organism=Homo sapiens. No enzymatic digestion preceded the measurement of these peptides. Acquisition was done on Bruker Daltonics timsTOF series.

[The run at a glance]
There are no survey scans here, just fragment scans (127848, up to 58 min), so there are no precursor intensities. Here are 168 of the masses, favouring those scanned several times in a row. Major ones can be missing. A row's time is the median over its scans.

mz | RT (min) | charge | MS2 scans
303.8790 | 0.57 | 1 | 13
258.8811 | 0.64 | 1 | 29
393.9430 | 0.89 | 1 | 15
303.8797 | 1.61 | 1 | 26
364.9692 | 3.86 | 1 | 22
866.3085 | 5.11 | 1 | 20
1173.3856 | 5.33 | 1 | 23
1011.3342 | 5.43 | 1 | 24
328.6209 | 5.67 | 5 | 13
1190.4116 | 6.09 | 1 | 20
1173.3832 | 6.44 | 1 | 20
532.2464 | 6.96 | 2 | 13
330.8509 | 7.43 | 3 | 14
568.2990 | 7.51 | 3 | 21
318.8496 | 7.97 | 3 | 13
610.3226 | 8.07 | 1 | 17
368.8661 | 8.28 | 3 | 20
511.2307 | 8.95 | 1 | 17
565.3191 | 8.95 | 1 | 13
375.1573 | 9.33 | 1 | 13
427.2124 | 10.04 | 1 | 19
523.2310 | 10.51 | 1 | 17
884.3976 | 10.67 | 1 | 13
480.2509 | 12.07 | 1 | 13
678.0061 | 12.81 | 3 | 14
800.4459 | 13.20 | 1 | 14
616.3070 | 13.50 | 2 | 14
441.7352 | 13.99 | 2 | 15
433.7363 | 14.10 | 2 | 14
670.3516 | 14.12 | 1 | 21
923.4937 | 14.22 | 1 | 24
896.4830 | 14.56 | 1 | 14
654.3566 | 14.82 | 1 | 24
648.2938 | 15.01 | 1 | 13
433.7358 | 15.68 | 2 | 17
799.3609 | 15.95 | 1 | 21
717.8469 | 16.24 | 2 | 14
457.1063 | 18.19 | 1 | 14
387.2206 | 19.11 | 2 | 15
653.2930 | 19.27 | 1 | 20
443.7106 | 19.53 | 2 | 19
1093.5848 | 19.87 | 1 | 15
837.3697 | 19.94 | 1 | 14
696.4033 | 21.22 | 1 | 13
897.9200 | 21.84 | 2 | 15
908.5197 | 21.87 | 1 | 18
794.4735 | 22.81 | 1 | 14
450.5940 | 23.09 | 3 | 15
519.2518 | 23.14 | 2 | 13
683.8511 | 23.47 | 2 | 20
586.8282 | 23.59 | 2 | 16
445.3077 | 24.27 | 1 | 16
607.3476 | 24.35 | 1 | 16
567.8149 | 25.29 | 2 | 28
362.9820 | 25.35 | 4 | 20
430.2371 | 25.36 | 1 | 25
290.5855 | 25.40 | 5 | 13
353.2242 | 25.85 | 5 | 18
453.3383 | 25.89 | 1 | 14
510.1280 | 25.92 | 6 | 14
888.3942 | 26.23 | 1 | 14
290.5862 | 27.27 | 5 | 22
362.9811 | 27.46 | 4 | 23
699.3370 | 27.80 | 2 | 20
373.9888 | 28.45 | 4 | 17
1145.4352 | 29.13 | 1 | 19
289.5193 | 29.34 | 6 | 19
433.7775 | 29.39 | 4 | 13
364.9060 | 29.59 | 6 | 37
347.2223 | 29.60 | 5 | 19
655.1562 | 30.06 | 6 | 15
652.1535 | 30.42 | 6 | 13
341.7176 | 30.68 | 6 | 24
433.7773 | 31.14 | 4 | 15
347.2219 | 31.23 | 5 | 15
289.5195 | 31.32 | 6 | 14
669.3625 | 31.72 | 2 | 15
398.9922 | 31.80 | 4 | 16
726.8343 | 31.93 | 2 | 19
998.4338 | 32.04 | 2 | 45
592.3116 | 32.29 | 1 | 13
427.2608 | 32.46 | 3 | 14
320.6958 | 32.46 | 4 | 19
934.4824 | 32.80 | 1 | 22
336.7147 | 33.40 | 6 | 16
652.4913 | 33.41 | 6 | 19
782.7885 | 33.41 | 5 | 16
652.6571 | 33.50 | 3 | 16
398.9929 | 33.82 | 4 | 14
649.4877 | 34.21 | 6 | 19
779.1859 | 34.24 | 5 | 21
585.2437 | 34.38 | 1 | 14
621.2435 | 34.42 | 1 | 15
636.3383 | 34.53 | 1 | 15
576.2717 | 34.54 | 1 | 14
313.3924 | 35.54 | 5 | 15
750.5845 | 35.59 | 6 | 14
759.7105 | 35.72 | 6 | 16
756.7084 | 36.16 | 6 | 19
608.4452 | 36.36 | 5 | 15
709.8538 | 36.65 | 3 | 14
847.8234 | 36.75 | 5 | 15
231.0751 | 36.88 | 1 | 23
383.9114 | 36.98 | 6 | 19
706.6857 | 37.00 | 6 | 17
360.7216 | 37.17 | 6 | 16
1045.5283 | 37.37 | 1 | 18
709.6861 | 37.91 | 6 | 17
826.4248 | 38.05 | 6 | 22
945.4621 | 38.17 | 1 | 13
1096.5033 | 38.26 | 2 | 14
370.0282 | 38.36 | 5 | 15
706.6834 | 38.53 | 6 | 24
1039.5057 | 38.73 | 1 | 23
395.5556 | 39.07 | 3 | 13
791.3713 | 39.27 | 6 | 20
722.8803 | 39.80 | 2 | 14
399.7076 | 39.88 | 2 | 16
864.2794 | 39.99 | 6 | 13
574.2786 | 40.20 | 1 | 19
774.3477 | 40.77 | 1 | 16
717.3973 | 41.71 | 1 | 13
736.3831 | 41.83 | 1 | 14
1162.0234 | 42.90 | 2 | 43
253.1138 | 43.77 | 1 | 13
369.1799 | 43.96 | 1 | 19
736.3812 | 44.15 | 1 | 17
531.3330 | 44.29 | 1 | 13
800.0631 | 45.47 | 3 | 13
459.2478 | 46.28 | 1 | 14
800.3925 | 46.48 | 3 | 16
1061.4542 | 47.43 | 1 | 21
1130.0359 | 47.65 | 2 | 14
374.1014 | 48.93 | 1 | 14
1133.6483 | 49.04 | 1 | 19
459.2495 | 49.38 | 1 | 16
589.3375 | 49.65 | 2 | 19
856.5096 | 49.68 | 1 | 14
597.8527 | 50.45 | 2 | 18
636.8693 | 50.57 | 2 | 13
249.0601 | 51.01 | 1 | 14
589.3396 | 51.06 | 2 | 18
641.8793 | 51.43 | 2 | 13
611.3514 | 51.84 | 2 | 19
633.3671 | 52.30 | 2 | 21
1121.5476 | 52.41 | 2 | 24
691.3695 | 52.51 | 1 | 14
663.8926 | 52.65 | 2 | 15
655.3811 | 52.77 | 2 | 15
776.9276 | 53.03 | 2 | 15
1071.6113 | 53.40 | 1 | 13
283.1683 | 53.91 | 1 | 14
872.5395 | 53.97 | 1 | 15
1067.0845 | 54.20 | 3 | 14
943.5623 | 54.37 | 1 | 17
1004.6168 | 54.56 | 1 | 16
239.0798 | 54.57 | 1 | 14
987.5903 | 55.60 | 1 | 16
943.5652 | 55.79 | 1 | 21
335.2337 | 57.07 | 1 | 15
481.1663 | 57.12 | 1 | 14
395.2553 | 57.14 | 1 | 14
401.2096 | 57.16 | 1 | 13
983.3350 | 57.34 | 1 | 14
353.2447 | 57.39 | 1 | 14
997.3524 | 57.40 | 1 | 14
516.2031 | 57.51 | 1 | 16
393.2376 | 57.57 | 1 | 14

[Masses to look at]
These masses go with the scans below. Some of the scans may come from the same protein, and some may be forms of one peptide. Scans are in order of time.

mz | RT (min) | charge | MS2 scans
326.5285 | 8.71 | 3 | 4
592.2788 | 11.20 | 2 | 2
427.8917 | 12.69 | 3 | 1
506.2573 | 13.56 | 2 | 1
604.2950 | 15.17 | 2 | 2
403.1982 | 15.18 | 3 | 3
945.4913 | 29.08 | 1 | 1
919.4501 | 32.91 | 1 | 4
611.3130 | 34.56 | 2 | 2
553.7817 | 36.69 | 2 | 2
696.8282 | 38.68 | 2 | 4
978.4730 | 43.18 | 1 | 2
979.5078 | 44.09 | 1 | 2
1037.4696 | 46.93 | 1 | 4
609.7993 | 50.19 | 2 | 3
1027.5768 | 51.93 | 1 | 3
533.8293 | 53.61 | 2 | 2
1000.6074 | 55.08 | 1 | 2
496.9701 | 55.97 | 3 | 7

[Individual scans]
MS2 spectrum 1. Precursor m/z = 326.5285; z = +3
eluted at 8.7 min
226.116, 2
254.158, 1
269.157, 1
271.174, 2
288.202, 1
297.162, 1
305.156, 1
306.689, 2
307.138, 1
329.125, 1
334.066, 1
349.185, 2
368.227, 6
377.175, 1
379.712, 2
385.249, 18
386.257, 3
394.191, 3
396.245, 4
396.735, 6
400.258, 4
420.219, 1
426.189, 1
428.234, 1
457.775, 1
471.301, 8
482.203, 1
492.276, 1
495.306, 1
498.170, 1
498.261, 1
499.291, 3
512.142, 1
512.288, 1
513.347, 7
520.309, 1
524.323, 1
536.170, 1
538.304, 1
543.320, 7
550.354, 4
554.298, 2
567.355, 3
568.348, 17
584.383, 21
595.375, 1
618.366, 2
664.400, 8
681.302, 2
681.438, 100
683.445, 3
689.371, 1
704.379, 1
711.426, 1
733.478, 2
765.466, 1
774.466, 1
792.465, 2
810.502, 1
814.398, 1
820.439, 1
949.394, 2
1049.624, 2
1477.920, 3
Proposed peptide: APQPAKPRL 90%
From: Protein deacetylase HDAC6 (HDAC6, Q9UBN7)
Labelled peaks:
y2: 288.202
y3: 385.249
y4: 513.347
y5: 584.383
y6: 681.438
y2-NH3: 271.174
y3-NH3: 368.227
y5-NH3: 567.355
y6-NH3: 664.400
y7-NH3: 792.465
y7-NH3^2: 396.735
b4-NH3: 377.175
a3: 269.157
int. PQ: 226.116
int. PR: 254.158
y3 iso1: 386.257

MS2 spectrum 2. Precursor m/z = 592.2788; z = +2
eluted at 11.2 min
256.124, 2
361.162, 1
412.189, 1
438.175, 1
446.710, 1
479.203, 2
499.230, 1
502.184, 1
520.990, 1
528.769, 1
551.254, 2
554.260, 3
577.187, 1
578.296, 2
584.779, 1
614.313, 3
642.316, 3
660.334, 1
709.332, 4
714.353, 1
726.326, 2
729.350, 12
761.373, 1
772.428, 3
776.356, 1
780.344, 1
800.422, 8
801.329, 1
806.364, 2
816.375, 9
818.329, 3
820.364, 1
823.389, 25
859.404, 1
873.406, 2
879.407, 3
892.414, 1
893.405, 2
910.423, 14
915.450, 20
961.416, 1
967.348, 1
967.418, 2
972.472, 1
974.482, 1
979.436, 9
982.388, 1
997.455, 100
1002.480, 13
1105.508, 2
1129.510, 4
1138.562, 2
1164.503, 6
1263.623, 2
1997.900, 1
Proposed peptide: SVSSPRSVDSY 99%
From: Cyclic AMP-dependent transcription factor ATF-6 alpha (ATF6, P18850)
Labelled peaks:
y7: 823.389
y8: 910.423
y9: 997.455
y9^2: 499.230
b6: 614.313
b8: 800.422
b9: 915.450
b10: 1002.480
y7-NH3: 806.364
y8-H2O: 892.414
y8-NH3: 893.405
y8-H2O^2: 446.710
y9-H2O: 979.436
b3-H2O: 256.124
a8: 772.428
a10: 974.482
int. PRSVDS: 642.316

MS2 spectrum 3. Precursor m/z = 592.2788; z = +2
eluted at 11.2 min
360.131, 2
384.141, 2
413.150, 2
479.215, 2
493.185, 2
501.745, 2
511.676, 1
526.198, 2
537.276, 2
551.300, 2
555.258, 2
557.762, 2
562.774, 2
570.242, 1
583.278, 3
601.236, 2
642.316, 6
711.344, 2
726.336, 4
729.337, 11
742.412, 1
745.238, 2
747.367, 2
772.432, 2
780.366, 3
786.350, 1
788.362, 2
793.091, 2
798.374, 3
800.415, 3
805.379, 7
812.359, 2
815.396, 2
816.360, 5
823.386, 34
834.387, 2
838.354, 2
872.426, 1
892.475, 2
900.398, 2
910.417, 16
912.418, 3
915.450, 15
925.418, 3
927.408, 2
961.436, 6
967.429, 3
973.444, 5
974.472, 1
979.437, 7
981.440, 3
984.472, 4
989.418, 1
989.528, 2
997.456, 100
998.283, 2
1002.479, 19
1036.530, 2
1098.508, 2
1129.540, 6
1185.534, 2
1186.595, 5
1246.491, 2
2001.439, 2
The same precursor as scan 2 and at about the same time. Recurring here: scan 2's b8, b9, b10, y7, y8 and y9.
Proposed peptide: SVSSPRSVDSY 99%
From: Cyclic AMP-dependent transcription factor ATF-6 alpha (ATF6, P18850)
Labelled peaks:
y3: 384.141
y5: 570.242
y6: 726.336
y7: 823.386
y8: 910.417
y9: 997.456
b8: 800.415
b9: 915.450
b10: 1002.479
b10^2: 501.745
y7-H2O: 805.379
y9-H2O: 979.437
b10-H2O: 984.472
a8: 772.432
a10: 974.472
prec-H2O^2: 583.278
int. PRSVDS: 642.316

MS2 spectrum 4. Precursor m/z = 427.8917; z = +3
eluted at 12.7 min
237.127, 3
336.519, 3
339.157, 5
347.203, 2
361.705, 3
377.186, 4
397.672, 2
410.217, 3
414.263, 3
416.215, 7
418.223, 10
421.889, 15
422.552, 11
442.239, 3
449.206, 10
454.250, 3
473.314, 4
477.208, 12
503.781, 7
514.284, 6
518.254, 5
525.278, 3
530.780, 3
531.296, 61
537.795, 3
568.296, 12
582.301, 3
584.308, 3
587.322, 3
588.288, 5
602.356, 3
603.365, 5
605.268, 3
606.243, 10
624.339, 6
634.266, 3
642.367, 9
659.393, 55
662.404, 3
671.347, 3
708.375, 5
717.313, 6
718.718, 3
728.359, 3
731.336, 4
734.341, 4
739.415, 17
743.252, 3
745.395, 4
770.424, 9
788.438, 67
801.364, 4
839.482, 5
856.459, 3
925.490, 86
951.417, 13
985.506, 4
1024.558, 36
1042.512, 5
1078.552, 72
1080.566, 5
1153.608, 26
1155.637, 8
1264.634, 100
Proposed peptide: QEVHEKLRGW 99%
From: Triosephosphate isomerase (TPI1, P60174)
Labelled peaks:
y3: 418.223
y4: 531.296
y5: 659.393
y6: 788.438
y7: 925.490
y8: 1024.558
y9: 1153.608
y4-NH3: 514.284
y5-NH3: 642.367
y6-H2O: 770.424
y7-H2O^2: 454.250
y8-H2O^2: 503.781
y9-H2O^2: 568.296
b3-H2O: 339.157
b4-NH3: 477.208
b5-H2O: 605.268
b5-NH3: 606.243
b6-NH3: 734.341
b9-NH3^2: 530.780
prec-H2O^3: 421.889

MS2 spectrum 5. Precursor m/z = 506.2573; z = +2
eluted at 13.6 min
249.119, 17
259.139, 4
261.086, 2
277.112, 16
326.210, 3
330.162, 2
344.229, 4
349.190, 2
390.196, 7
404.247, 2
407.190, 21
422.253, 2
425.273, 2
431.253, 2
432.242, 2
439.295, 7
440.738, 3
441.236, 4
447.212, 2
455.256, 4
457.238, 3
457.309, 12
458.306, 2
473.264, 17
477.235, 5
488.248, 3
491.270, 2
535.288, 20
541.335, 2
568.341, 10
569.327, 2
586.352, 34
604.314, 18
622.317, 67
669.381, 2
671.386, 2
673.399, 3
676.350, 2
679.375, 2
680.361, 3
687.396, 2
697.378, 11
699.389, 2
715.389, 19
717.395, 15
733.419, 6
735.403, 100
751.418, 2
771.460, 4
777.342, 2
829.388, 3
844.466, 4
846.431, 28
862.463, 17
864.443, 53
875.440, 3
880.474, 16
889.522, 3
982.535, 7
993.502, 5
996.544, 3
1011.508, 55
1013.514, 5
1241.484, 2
Proposed peptide: FEISKKEM 99%
From: 14-3-3 protein beta/alpha (YWHAB, P31946) (or a close relative)
Labelled peaks:
y3: 407.190
y4: 535.288
y5: 622.317
y6: 735.403
y7: 864.443
b2: 277.112
b3: 390.196
b4: 477.235
b6: 733.419
b7: 862.463
y2-H2O: 261.086
y4-H2O^2: 259.139
y5-H2O: 604.314
y6-H2O: 717.395
y7-H2O: 846.431
a2: 249.119
prec: 1011.508
int. EIS: 330.162
int. SKK: 344.229
int. ISKK: 457.309
int. SKKE: 473.264
int. ISKK iso1: 458.306

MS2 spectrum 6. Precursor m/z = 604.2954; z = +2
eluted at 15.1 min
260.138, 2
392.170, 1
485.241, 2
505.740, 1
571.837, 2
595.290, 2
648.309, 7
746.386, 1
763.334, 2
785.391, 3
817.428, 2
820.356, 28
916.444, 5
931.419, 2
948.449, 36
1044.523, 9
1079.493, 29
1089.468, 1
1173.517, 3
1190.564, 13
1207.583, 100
Proposed peptide: KMKGDYFRY 99%
From: 14-3-3 protein beta/alpha (YWHAB, P31946) (or a close relative)
Labelled peaks:
y4: 648.309
y5: 763.334
y6: 820.356
y7: 948.449
y8: 1079.493
b2: 260.138
y7-NH3: 931.419
prec-H2O^2: 595.290
prec: 1207.583

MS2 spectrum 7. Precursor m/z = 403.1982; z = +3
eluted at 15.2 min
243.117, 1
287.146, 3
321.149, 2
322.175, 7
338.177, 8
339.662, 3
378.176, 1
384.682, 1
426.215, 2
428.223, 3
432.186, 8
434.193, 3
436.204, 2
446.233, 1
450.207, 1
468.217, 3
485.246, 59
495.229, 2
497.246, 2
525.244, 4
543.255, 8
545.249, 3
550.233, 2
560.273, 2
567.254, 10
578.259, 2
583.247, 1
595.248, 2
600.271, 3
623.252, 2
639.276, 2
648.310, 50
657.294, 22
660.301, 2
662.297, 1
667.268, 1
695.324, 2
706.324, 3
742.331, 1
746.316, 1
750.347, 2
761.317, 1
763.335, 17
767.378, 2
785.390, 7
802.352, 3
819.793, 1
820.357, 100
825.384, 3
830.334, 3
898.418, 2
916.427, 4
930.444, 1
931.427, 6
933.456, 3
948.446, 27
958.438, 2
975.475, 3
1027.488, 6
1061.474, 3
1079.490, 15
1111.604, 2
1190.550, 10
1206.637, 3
The same neutral mass as scan 6, in a different charge state and at about the same time. Recurring here: scan 6's y4, y5, y6, y7 and y8.
Proposed peptide: KMKGDYFRY 99%
From: 14-3-3 protein beta/alpha (YWHAB, P31946) (or a close relative)
Labelled peaks:
y2: 338.177
y3: 485.246
y4: 648.310
y5: 763.335
y6: 820.357
y7: 948.446
y8: 1079.490
b5: 560.273
y2-NH3: 321.149
y3-NH3: 468.217
y5-NH3: 746.316
y6-H2O: 802.352
y7-H2O: 930.444
y7-NH3: 931.427
y8-H2O: 1061.474
b2-NH3: 243.117
b4-NH3: 428.223
b5-NH3: 543.255
b6-NH3: 706.324
int. MKGD: 432.186

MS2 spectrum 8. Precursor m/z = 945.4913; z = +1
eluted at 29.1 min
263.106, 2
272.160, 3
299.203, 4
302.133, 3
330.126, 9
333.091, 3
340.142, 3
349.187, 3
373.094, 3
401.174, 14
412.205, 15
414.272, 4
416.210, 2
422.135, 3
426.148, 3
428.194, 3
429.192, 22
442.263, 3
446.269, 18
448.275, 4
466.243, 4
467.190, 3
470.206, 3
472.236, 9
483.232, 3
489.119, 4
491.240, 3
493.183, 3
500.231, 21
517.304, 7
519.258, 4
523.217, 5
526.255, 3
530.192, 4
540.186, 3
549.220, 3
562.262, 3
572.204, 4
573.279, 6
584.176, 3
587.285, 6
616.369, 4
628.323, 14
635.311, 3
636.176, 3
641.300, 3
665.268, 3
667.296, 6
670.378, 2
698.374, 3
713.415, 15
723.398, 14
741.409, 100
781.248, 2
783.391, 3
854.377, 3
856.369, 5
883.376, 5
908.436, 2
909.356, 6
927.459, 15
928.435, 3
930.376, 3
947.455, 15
Proposed peptide: AEEVAKLW 99%
From: ETS domain-containing protein Elk-3 (ELK3, P41970)
Labelled peaks:
y3: 446.269
y4: 517.304
y5: 616.369
b3: 330.126
b4: 429.192
b5: 500.231
b6: 628.323
b7: 741.409
b7-H2O: 723.398
a3: 302.133
a5: 472.236
a7: 713.415
prec-H2O: 927.459
int. VAK: 299.203

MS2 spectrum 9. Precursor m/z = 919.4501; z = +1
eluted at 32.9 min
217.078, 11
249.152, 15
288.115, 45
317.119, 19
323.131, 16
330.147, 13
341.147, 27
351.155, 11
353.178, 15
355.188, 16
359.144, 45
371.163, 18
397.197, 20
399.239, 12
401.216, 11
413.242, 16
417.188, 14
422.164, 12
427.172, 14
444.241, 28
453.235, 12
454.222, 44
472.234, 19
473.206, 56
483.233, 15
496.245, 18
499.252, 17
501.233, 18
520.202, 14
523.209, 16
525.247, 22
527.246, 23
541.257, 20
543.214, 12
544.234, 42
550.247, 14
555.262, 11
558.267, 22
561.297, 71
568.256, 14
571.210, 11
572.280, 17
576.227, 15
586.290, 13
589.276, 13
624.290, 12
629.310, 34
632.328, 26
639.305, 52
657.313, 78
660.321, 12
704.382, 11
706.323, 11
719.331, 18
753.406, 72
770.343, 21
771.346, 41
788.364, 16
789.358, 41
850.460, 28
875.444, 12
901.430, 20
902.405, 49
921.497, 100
Proposed peptide: SEAAIGGAML 99%
From: Protein deacetylase HDAC6 (HDAC6, Q9UBN7)
Labelled peaks:
y6: 561.297
y7: 632.328
b2: 217.078
b3: 288.115
b4: 359.144
b5: 472.234
b7: 586.290
b8: 657.313
b9: 788.364
b5-H2O: 454.222
b7-H2O: 568.256
b8-H2O: 639.305
b9-H2O: 770.343
a5: 444.241
a8: 629.310
prec-H2O: 901.430
prec-NH3: 902.405
int. GGAM: 317.119

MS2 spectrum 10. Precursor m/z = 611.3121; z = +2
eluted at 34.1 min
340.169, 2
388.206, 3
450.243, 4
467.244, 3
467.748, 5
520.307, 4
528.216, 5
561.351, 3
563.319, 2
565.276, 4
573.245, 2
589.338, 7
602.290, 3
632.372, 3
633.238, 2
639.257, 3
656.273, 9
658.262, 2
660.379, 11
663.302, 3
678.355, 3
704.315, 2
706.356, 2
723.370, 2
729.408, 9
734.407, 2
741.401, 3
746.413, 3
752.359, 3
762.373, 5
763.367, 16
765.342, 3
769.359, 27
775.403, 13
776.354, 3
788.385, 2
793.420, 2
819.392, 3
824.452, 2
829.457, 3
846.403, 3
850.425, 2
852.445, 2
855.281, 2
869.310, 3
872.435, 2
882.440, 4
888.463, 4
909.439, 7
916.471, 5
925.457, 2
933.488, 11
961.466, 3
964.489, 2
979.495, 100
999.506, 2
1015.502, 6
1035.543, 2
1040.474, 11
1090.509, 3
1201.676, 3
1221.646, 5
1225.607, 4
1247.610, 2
Proposed peptide: IEPIIQHADW 99%
From: Rho GTPase-activating protein 17 (ARHGAP17, Q68EM7) (or a close relative)
Labelled peaks:
y4: 528.216
y5: 656.273
y6: 769.359
y7: 882.440
y8: 979.495
int. IQHA: 450.243
int. PIIQH: 589.338
int. PIIQHA: 660.379

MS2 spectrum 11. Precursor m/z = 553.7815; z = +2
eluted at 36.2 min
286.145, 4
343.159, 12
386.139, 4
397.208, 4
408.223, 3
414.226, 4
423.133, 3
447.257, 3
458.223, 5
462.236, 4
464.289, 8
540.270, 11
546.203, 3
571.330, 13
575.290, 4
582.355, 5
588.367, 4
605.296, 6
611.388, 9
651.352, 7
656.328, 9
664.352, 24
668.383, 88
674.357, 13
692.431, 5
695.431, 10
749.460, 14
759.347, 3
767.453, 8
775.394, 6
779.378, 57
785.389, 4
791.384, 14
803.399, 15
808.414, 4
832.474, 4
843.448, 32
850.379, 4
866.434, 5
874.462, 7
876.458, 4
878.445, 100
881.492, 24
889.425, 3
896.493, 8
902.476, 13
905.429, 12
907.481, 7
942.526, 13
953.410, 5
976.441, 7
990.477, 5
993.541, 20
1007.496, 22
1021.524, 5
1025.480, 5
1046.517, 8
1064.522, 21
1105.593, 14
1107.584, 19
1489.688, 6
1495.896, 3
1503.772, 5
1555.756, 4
Proposed peptide: VEVDGRFVW 99%
From: sn-1-specific diacylglycerol lipase ABHD11 (ABHD11, Q8NFV4)
Labelled peaks:
y5: 664.352
y6: 779.378
y7: 878.445
y8: 1007.496
b6: 656.328
b7: 803.399
b7-H2O: 785.389
a7: 775.394

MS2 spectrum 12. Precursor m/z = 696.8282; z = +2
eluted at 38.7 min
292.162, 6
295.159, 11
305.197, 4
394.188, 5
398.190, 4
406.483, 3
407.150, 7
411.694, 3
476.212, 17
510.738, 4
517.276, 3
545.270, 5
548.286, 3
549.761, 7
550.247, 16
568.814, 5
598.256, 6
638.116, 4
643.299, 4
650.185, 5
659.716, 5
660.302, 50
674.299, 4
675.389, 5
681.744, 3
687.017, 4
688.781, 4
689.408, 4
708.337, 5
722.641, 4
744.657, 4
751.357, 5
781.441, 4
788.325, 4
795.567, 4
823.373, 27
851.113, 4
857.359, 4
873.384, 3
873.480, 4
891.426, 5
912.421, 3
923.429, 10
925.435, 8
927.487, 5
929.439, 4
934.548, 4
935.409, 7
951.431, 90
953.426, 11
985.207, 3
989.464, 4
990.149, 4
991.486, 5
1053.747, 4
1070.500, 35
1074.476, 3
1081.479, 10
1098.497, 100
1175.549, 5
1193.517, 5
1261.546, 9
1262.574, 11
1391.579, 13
Proposed peptide: RYPQDYQFYI 99%
From: Translocon-associated protein subunit alpha (SSR1, P43307)
Labelled peaks:
y2: 295.159
b4: 545.270
b5: 660.302
b6: 823.373
b7: 951.431
b7^2: 476.212
b8: 1098.497
b8^2: 549.761
b9: 1261.546
b5-NH3: 643.299
b8-NH3: 1081.479
a2: 292.162
a4: 517.276
a7: 923.429
a8: 1070.500
int. QDY: 407.150

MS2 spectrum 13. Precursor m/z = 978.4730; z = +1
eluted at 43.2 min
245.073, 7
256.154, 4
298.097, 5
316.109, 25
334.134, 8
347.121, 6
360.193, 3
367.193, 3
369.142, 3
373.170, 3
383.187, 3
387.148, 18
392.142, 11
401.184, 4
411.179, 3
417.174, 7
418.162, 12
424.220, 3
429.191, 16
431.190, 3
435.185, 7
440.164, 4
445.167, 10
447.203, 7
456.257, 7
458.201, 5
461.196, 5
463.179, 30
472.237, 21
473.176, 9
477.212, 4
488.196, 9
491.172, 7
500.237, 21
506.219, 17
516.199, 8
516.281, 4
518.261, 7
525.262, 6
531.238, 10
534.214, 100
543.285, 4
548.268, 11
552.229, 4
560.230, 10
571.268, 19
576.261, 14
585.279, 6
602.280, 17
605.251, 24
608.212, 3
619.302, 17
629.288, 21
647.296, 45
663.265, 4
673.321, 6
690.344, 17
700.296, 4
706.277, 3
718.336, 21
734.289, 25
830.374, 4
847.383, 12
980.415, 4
Proposed peptide: AFDEAIAEL 99%
From: 14-3-3 protein beta/alpha (YWHAB, P31946) (or a close relative)
Labelled peaks:
b3: 334.134
b4: 463.179
b5: 534.214
b6: 647.296
b7: 718.336
b8: 847.383
b4-H2O: 445.167
b5-H2O: 516.199
b6-H2O: 629.288
a4: 435.185
a5: 506.219
a6: 619.302
a7: 690.344
int. DEA-H2O: 298.097
int. DEA: 316.109
int. FDE: 392.142
int. DEAI: 429.191

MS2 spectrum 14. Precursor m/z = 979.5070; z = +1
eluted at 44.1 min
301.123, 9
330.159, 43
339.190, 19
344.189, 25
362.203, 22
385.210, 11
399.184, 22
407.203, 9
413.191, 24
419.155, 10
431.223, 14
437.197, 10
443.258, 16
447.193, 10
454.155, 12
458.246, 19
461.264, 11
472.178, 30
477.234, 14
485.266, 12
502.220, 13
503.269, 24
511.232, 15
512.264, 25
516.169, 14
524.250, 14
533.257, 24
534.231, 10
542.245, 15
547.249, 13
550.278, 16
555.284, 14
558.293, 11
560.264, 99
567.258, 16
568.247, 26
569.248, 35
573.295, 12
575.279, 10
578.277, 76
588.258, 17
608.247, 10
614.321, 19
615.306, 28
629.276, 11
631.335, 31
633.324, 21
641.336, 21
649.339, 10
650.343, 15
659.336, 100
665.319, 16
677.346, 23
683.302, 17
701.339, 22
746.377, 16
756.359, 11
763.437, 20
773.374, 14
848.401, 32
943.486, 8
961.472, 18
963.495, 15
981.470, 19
Proposed peptide: SEIFTVNGI 99%
From: SLAM family member 5 (CD84, Q9UIB8)
Labelled peaks:
y5: 503.269
y6: 650.343
y7: 763.437
b3: 330.159
b4: 477.234
b5: 578.277
b6: 677.346
b8: 848.401
y4-NH3: 385.210
y5-H2O: 485.266
y6-NH3: 633.324
y7-NH3: 746.377
b5-H2O: 560.264
b6-H2O: 659.336
b7-H2O: 773.374
a5: 550.278
prec-H2O: 961.472
int. IFT-H2O: 344.189
int. IFT: 362.203
int. IFTV: 461.264

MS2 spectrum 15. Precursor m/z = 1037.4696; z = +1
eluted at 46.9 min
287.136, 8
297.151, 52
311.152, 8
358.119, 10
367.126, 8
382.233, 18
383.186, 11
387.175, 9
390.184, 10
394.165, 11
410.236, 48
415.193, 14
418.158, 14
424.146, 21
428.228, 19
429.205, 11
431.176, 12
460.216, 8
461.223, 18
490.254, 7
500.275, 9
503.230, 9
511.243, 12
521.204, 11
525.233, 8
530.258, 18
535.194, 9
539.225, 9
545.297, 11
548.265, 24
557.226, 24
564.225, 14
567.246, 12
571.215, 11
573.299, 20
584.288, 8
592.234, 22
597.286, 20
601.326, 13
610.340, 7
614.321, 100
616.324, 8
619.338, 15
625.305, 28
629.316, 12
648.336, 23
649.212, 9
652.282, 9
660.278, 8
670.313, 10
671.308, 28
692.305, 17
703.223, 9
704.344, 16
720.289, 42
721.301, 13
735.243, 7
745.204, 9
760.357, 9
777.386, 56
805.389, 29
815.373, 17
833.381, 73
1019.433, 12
Proposed peptide: MEYPAQLW 99%
From: AP-5 complex subunit beta-1 (AP5B1, Q2VPB7)
Labelled peaks:
y5: 614.321
y6: 777.386
b3: 424.146
b4: 521.204
b5: 592.234
b6: 720.289
b7: 833.381
y3-H2O: 428.228
y5-NH3: 597.286
y6-NH3: 760.357
b7-H2O: 815.373
a6: 692.305
a7: 805.389
prec-H2O: 1019.433
int. PAQ: 297.151
int. PAQL: 410.236
int. YPAQ: 460.216
b6 iso1: 721.301

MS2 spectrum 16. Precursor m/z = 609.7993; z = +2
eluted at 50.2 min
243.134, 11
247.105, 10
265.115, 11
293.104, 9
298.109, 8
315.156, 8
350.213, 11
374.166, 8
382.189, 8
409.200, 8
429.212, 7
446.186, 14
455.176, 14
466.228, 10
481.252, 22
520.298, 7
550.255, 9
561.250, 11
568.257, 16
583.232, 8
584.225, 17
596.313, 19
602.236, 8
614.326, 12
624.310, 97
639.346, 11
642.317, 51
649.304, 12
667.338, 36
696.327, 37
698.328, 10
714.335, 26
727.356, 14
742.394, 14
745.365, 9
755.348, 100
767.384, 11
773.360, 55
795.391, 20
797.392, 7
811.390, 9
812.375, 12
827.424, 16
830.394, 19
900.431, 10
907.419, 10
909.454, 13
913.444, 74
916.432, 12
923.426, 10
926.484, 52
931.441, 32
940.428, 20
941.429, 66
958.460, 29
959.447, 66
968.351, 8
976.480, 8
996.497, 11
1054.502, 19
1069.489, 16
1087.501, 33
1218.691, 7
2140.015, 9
Proposed peptide: EYVLHMWQI 99%
From: Phosphatidylinositol 4,5-bisphosphate 3-kinase catalytic subunit gamma isoform (PIK3CG, P48736)
Labelled peaks:
y5: 714.335
y6: 827.424
y7: 926.484
b2: 293.104
b5: 642.317
b6: 773.360
b7: 959.447
b8: 1087.501
y2-NH3: 243.134
y3-NH3: 429.212
y7-NH3: 909.454
b3-H2O: 374.166
b5-H2O: 624.310
b6-H2O: 755.348
b7-H2O: 941.429
b8-H2O: 1069.489
a2: 265.115
a5: 614.326
a6: 745.365
a7: 931.441
int. VLH: 350.213
int. LHM: 382.189
int. MWQ: 446.186
int. HMW: 455.176
int. VLHM: 481.252
int. HMWQ: 583.232

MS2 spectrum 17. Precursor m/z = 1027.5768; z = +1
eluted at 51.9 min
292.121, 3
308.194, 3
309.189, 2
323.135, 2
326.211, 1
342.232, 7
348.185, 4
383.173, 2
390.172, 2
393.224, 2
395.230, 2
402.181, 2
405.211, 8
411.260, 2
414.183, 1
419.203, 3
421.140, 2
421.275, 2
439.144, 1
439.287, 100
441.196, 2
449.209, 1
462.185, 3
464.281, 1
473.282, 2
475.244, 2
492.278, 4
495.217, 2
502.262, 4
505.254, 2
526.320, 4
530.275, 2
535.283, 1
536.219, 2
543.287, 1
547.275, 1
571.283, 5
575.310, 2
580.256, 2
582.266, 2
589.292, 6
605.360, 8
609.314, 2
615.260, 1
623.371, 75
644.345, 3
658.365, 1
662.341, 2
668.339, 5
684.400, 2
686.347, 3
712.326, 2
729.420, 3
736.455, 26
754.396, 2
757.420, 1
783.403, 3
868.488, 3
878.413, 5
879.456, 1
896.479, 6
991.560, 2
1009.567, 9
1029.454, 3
Proposed peptide: QYLPSPPLL 98%
From: G protein-activated inward rectifier potassium channel 4 (KCNJ5, P48544)
Labelled peaks:
y3: 342.232
y4: 439.287
y5: 526.320
y6: 623.371
y7: 736.455
b3: 405.211
b4: 502.262
b5: 589.292
b6: 686.347
b7: 783.403
b8: 896.479
y4-H2O: 421.275
y6-H2O: 605.360
b5-H2O: 571.283
b6-H2O: 668.339
b8-NH3: 879.456
a8: 868.488
prec-H2O: 1009.567
int. PPL: 308.194
int. LPSP: 395.230
int. PSPPL: 492.278

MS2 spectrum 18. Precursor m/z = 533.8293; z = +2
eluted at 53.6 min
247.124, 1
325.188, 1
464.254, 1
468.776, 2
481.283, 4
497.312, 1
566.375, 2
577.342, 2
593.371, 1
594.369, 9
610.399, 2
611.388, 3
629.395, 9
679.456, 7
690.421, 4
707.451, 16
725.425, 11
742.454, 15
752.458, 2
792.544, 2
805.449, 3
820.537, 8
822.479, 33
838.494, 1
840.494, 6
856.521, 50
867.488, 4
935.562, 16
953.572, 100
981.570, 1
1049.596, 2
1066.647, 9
Proposed peptide: IPNRILDIL 50% / LPNLRILDL 40%
Another sequence also explains some of the peaks.
Labelled peaks for the leading candidate:
y7: 856.521
y8: 953.572
b3: 325.188
b4: 481.283
b5: 594.369
b6: 707.451
b7: 822.479
b8: 935.562
y8-NH3^2: 468.776
b4-NH3: 464.254
b5-NH3: 577.342
b6-NH3: 690.421
b7-NH3: 805.449
a5: 566.375
a6: 679.456
prec: 1066.647
int. NRIL: 497.312

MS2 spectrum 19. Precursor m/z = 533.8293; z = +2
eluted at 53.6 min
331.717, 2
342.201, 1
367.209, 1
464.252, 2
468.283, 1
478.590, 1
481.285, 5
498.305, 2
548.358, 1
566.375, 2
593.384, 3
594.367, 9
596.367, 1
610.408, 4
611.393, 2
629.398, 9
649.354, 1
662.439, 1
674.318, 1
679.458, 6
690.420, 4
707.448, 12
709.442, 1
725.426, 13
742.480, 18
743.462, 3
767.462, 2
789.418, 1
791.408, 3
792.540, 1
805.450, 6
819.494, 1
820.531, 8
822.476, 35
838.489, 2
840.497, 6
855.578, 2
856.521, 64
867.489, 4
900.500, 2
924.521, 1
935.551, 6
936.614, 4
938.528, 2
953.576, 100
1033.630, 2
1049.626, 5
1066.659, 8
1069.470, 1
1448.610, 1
Proposed peptide: IPNRILDIL 90%
Labelled peaks:
y6: 742.480
y7: 856.521
y8: 953.576
b4: 481.285
b5: 594.367
b6: 707.448
b7: 822.476
b8: 935.551
b8^2: 468.283
y3-H2O: 342.201
b4-NH3: 464.252
b6-NH3: 690.420
b7-NH3: 805.450
a5: 566.375
a6: 679.458
prec: 1066.659
int. RILD: 498.305

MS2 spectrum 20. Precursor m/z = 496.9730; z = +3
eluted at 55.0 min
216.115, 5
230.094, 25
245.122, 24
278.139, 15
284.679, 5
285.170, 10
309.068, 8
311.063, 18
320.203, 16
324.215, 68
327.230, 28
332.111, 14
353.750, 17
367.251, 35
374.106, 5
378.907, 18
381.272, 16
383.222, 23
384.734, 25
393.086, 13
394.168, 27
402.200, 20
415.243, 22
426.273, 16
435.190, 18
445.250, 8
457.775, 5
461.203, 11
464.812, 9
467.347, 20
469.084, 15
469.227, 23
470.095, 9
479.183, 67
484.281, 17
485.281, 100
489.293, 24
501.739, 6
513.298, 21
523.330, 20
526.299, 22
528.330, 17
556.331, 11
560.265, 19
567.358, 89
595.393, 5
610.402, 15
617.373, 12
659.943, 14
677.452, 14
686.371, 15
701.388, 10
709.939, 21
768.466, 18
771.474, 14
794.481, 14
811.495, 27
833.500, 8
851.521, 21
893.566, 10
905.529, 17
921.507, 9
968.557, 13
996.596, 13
Proposed peptide: no confident match

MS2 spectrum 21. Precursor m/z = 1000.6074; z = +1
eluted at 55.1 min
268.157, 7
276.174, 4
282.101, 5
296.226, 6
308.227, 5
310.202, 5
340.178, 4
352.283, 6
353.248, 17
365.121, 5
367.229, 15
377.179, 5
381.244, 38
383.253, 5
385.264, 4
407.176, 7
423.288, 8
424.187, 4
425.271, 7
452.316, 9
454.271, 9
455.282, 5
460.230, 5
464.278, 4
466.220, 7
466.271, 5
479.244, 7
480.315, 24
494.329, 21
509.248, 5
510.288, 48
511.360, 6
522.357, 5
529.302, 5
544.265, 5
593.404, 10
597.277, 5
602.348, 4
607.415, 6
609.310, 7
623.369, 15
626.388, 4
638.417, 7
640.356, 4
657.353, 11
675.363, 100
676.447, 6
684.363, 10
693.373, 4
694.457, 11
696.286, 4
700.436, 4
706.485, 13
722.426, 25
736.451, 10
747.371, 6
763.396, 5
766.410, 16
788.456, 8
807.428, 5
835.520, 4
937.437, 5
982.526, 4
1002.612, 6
Proposed peptide: VLLPVALEF 99%
From: Protein deacetylase HDAC6 (HDAC6, Q9UBN7)
Labelled peaks:
y4: 479.244
y6: 675.363
y7: 788.456
b4: 423.288
b5: 522.357
b6: 593.404
b7: 706.485
b8: 835.520
y6-H2O: 657.353
int. LPVA: 381.244
int. PVALE: 510.288

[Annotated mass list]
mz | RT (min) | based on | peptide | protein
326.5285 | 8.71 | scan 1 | APQPAKPRL | HDAC6
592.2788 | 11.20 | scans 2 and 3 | SVSSPRSVDSY | ATF6
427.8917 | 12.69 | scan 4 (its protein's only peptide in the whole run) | QEVHEKLRGW | TPI1 (rests on one peptide)
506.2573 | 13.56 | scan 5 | FEISKKEM | YWHAB (or a close relative)
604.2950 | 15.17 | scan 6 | KMKGDYFRY | YWHAB (or a close relative)
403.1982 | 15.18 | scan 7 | KMKGDYFRY | YWHAB (or a close relative)
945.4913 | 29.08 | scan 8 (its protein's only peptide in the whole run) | AEEVAKLW | ELK3 (rests on one peptide)
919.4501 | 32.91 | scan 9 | SEAAIGGAML | HDAC6
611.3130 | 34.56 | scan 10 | IEPIIQHADW | ARHGAP17 (or a close relative)
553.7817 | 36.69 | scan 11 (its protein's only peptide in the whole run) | VEVDGRFVW | ABHD11 (rests on one peptide)
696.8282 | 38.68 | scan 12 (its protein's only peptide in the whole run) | RYPQDYQFYI | SSR1 (rests on one peptide)
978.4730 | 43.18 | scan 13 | AFDEAIAEL | YWHAB (or a close relative)
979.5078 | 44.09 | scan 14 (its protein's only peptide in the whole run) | SEIFTVNGI | CD84 (rests on one peptide)
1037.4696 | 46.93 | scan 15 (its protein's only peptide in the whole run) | MEYPAQLW | AP5B1 (rests on one peptide)
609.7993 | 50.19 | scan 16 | EYVLHMWQI | PIK3CG
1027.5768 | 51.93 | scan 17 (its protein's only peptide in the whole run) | QYLPSPPLL | KCNJ5 (rests on one peptide)
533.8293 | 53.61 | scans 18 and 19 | IPNRILDIL | -
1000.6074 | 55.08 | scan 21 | VLLPVALEF | HDAC6
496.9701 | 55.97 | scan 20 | unlabelled | -

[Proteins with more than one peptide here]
- Scans 1, 9 and 21: 3 peptides of Protein deacetylase HDAC6 (HDAC6, Q9UBN7). These scans cover residues 326-334, 855-863 and 925-934 of its 1215 residues.
- Scans 5, 6, 7 and 13: 3 peptides of 14-3-3 protein beta/alpha (YWHAB, P31946). These scans cover residues 122-130, 155-162 and 197-205 of its 246 residues. Each could also come from a close relative.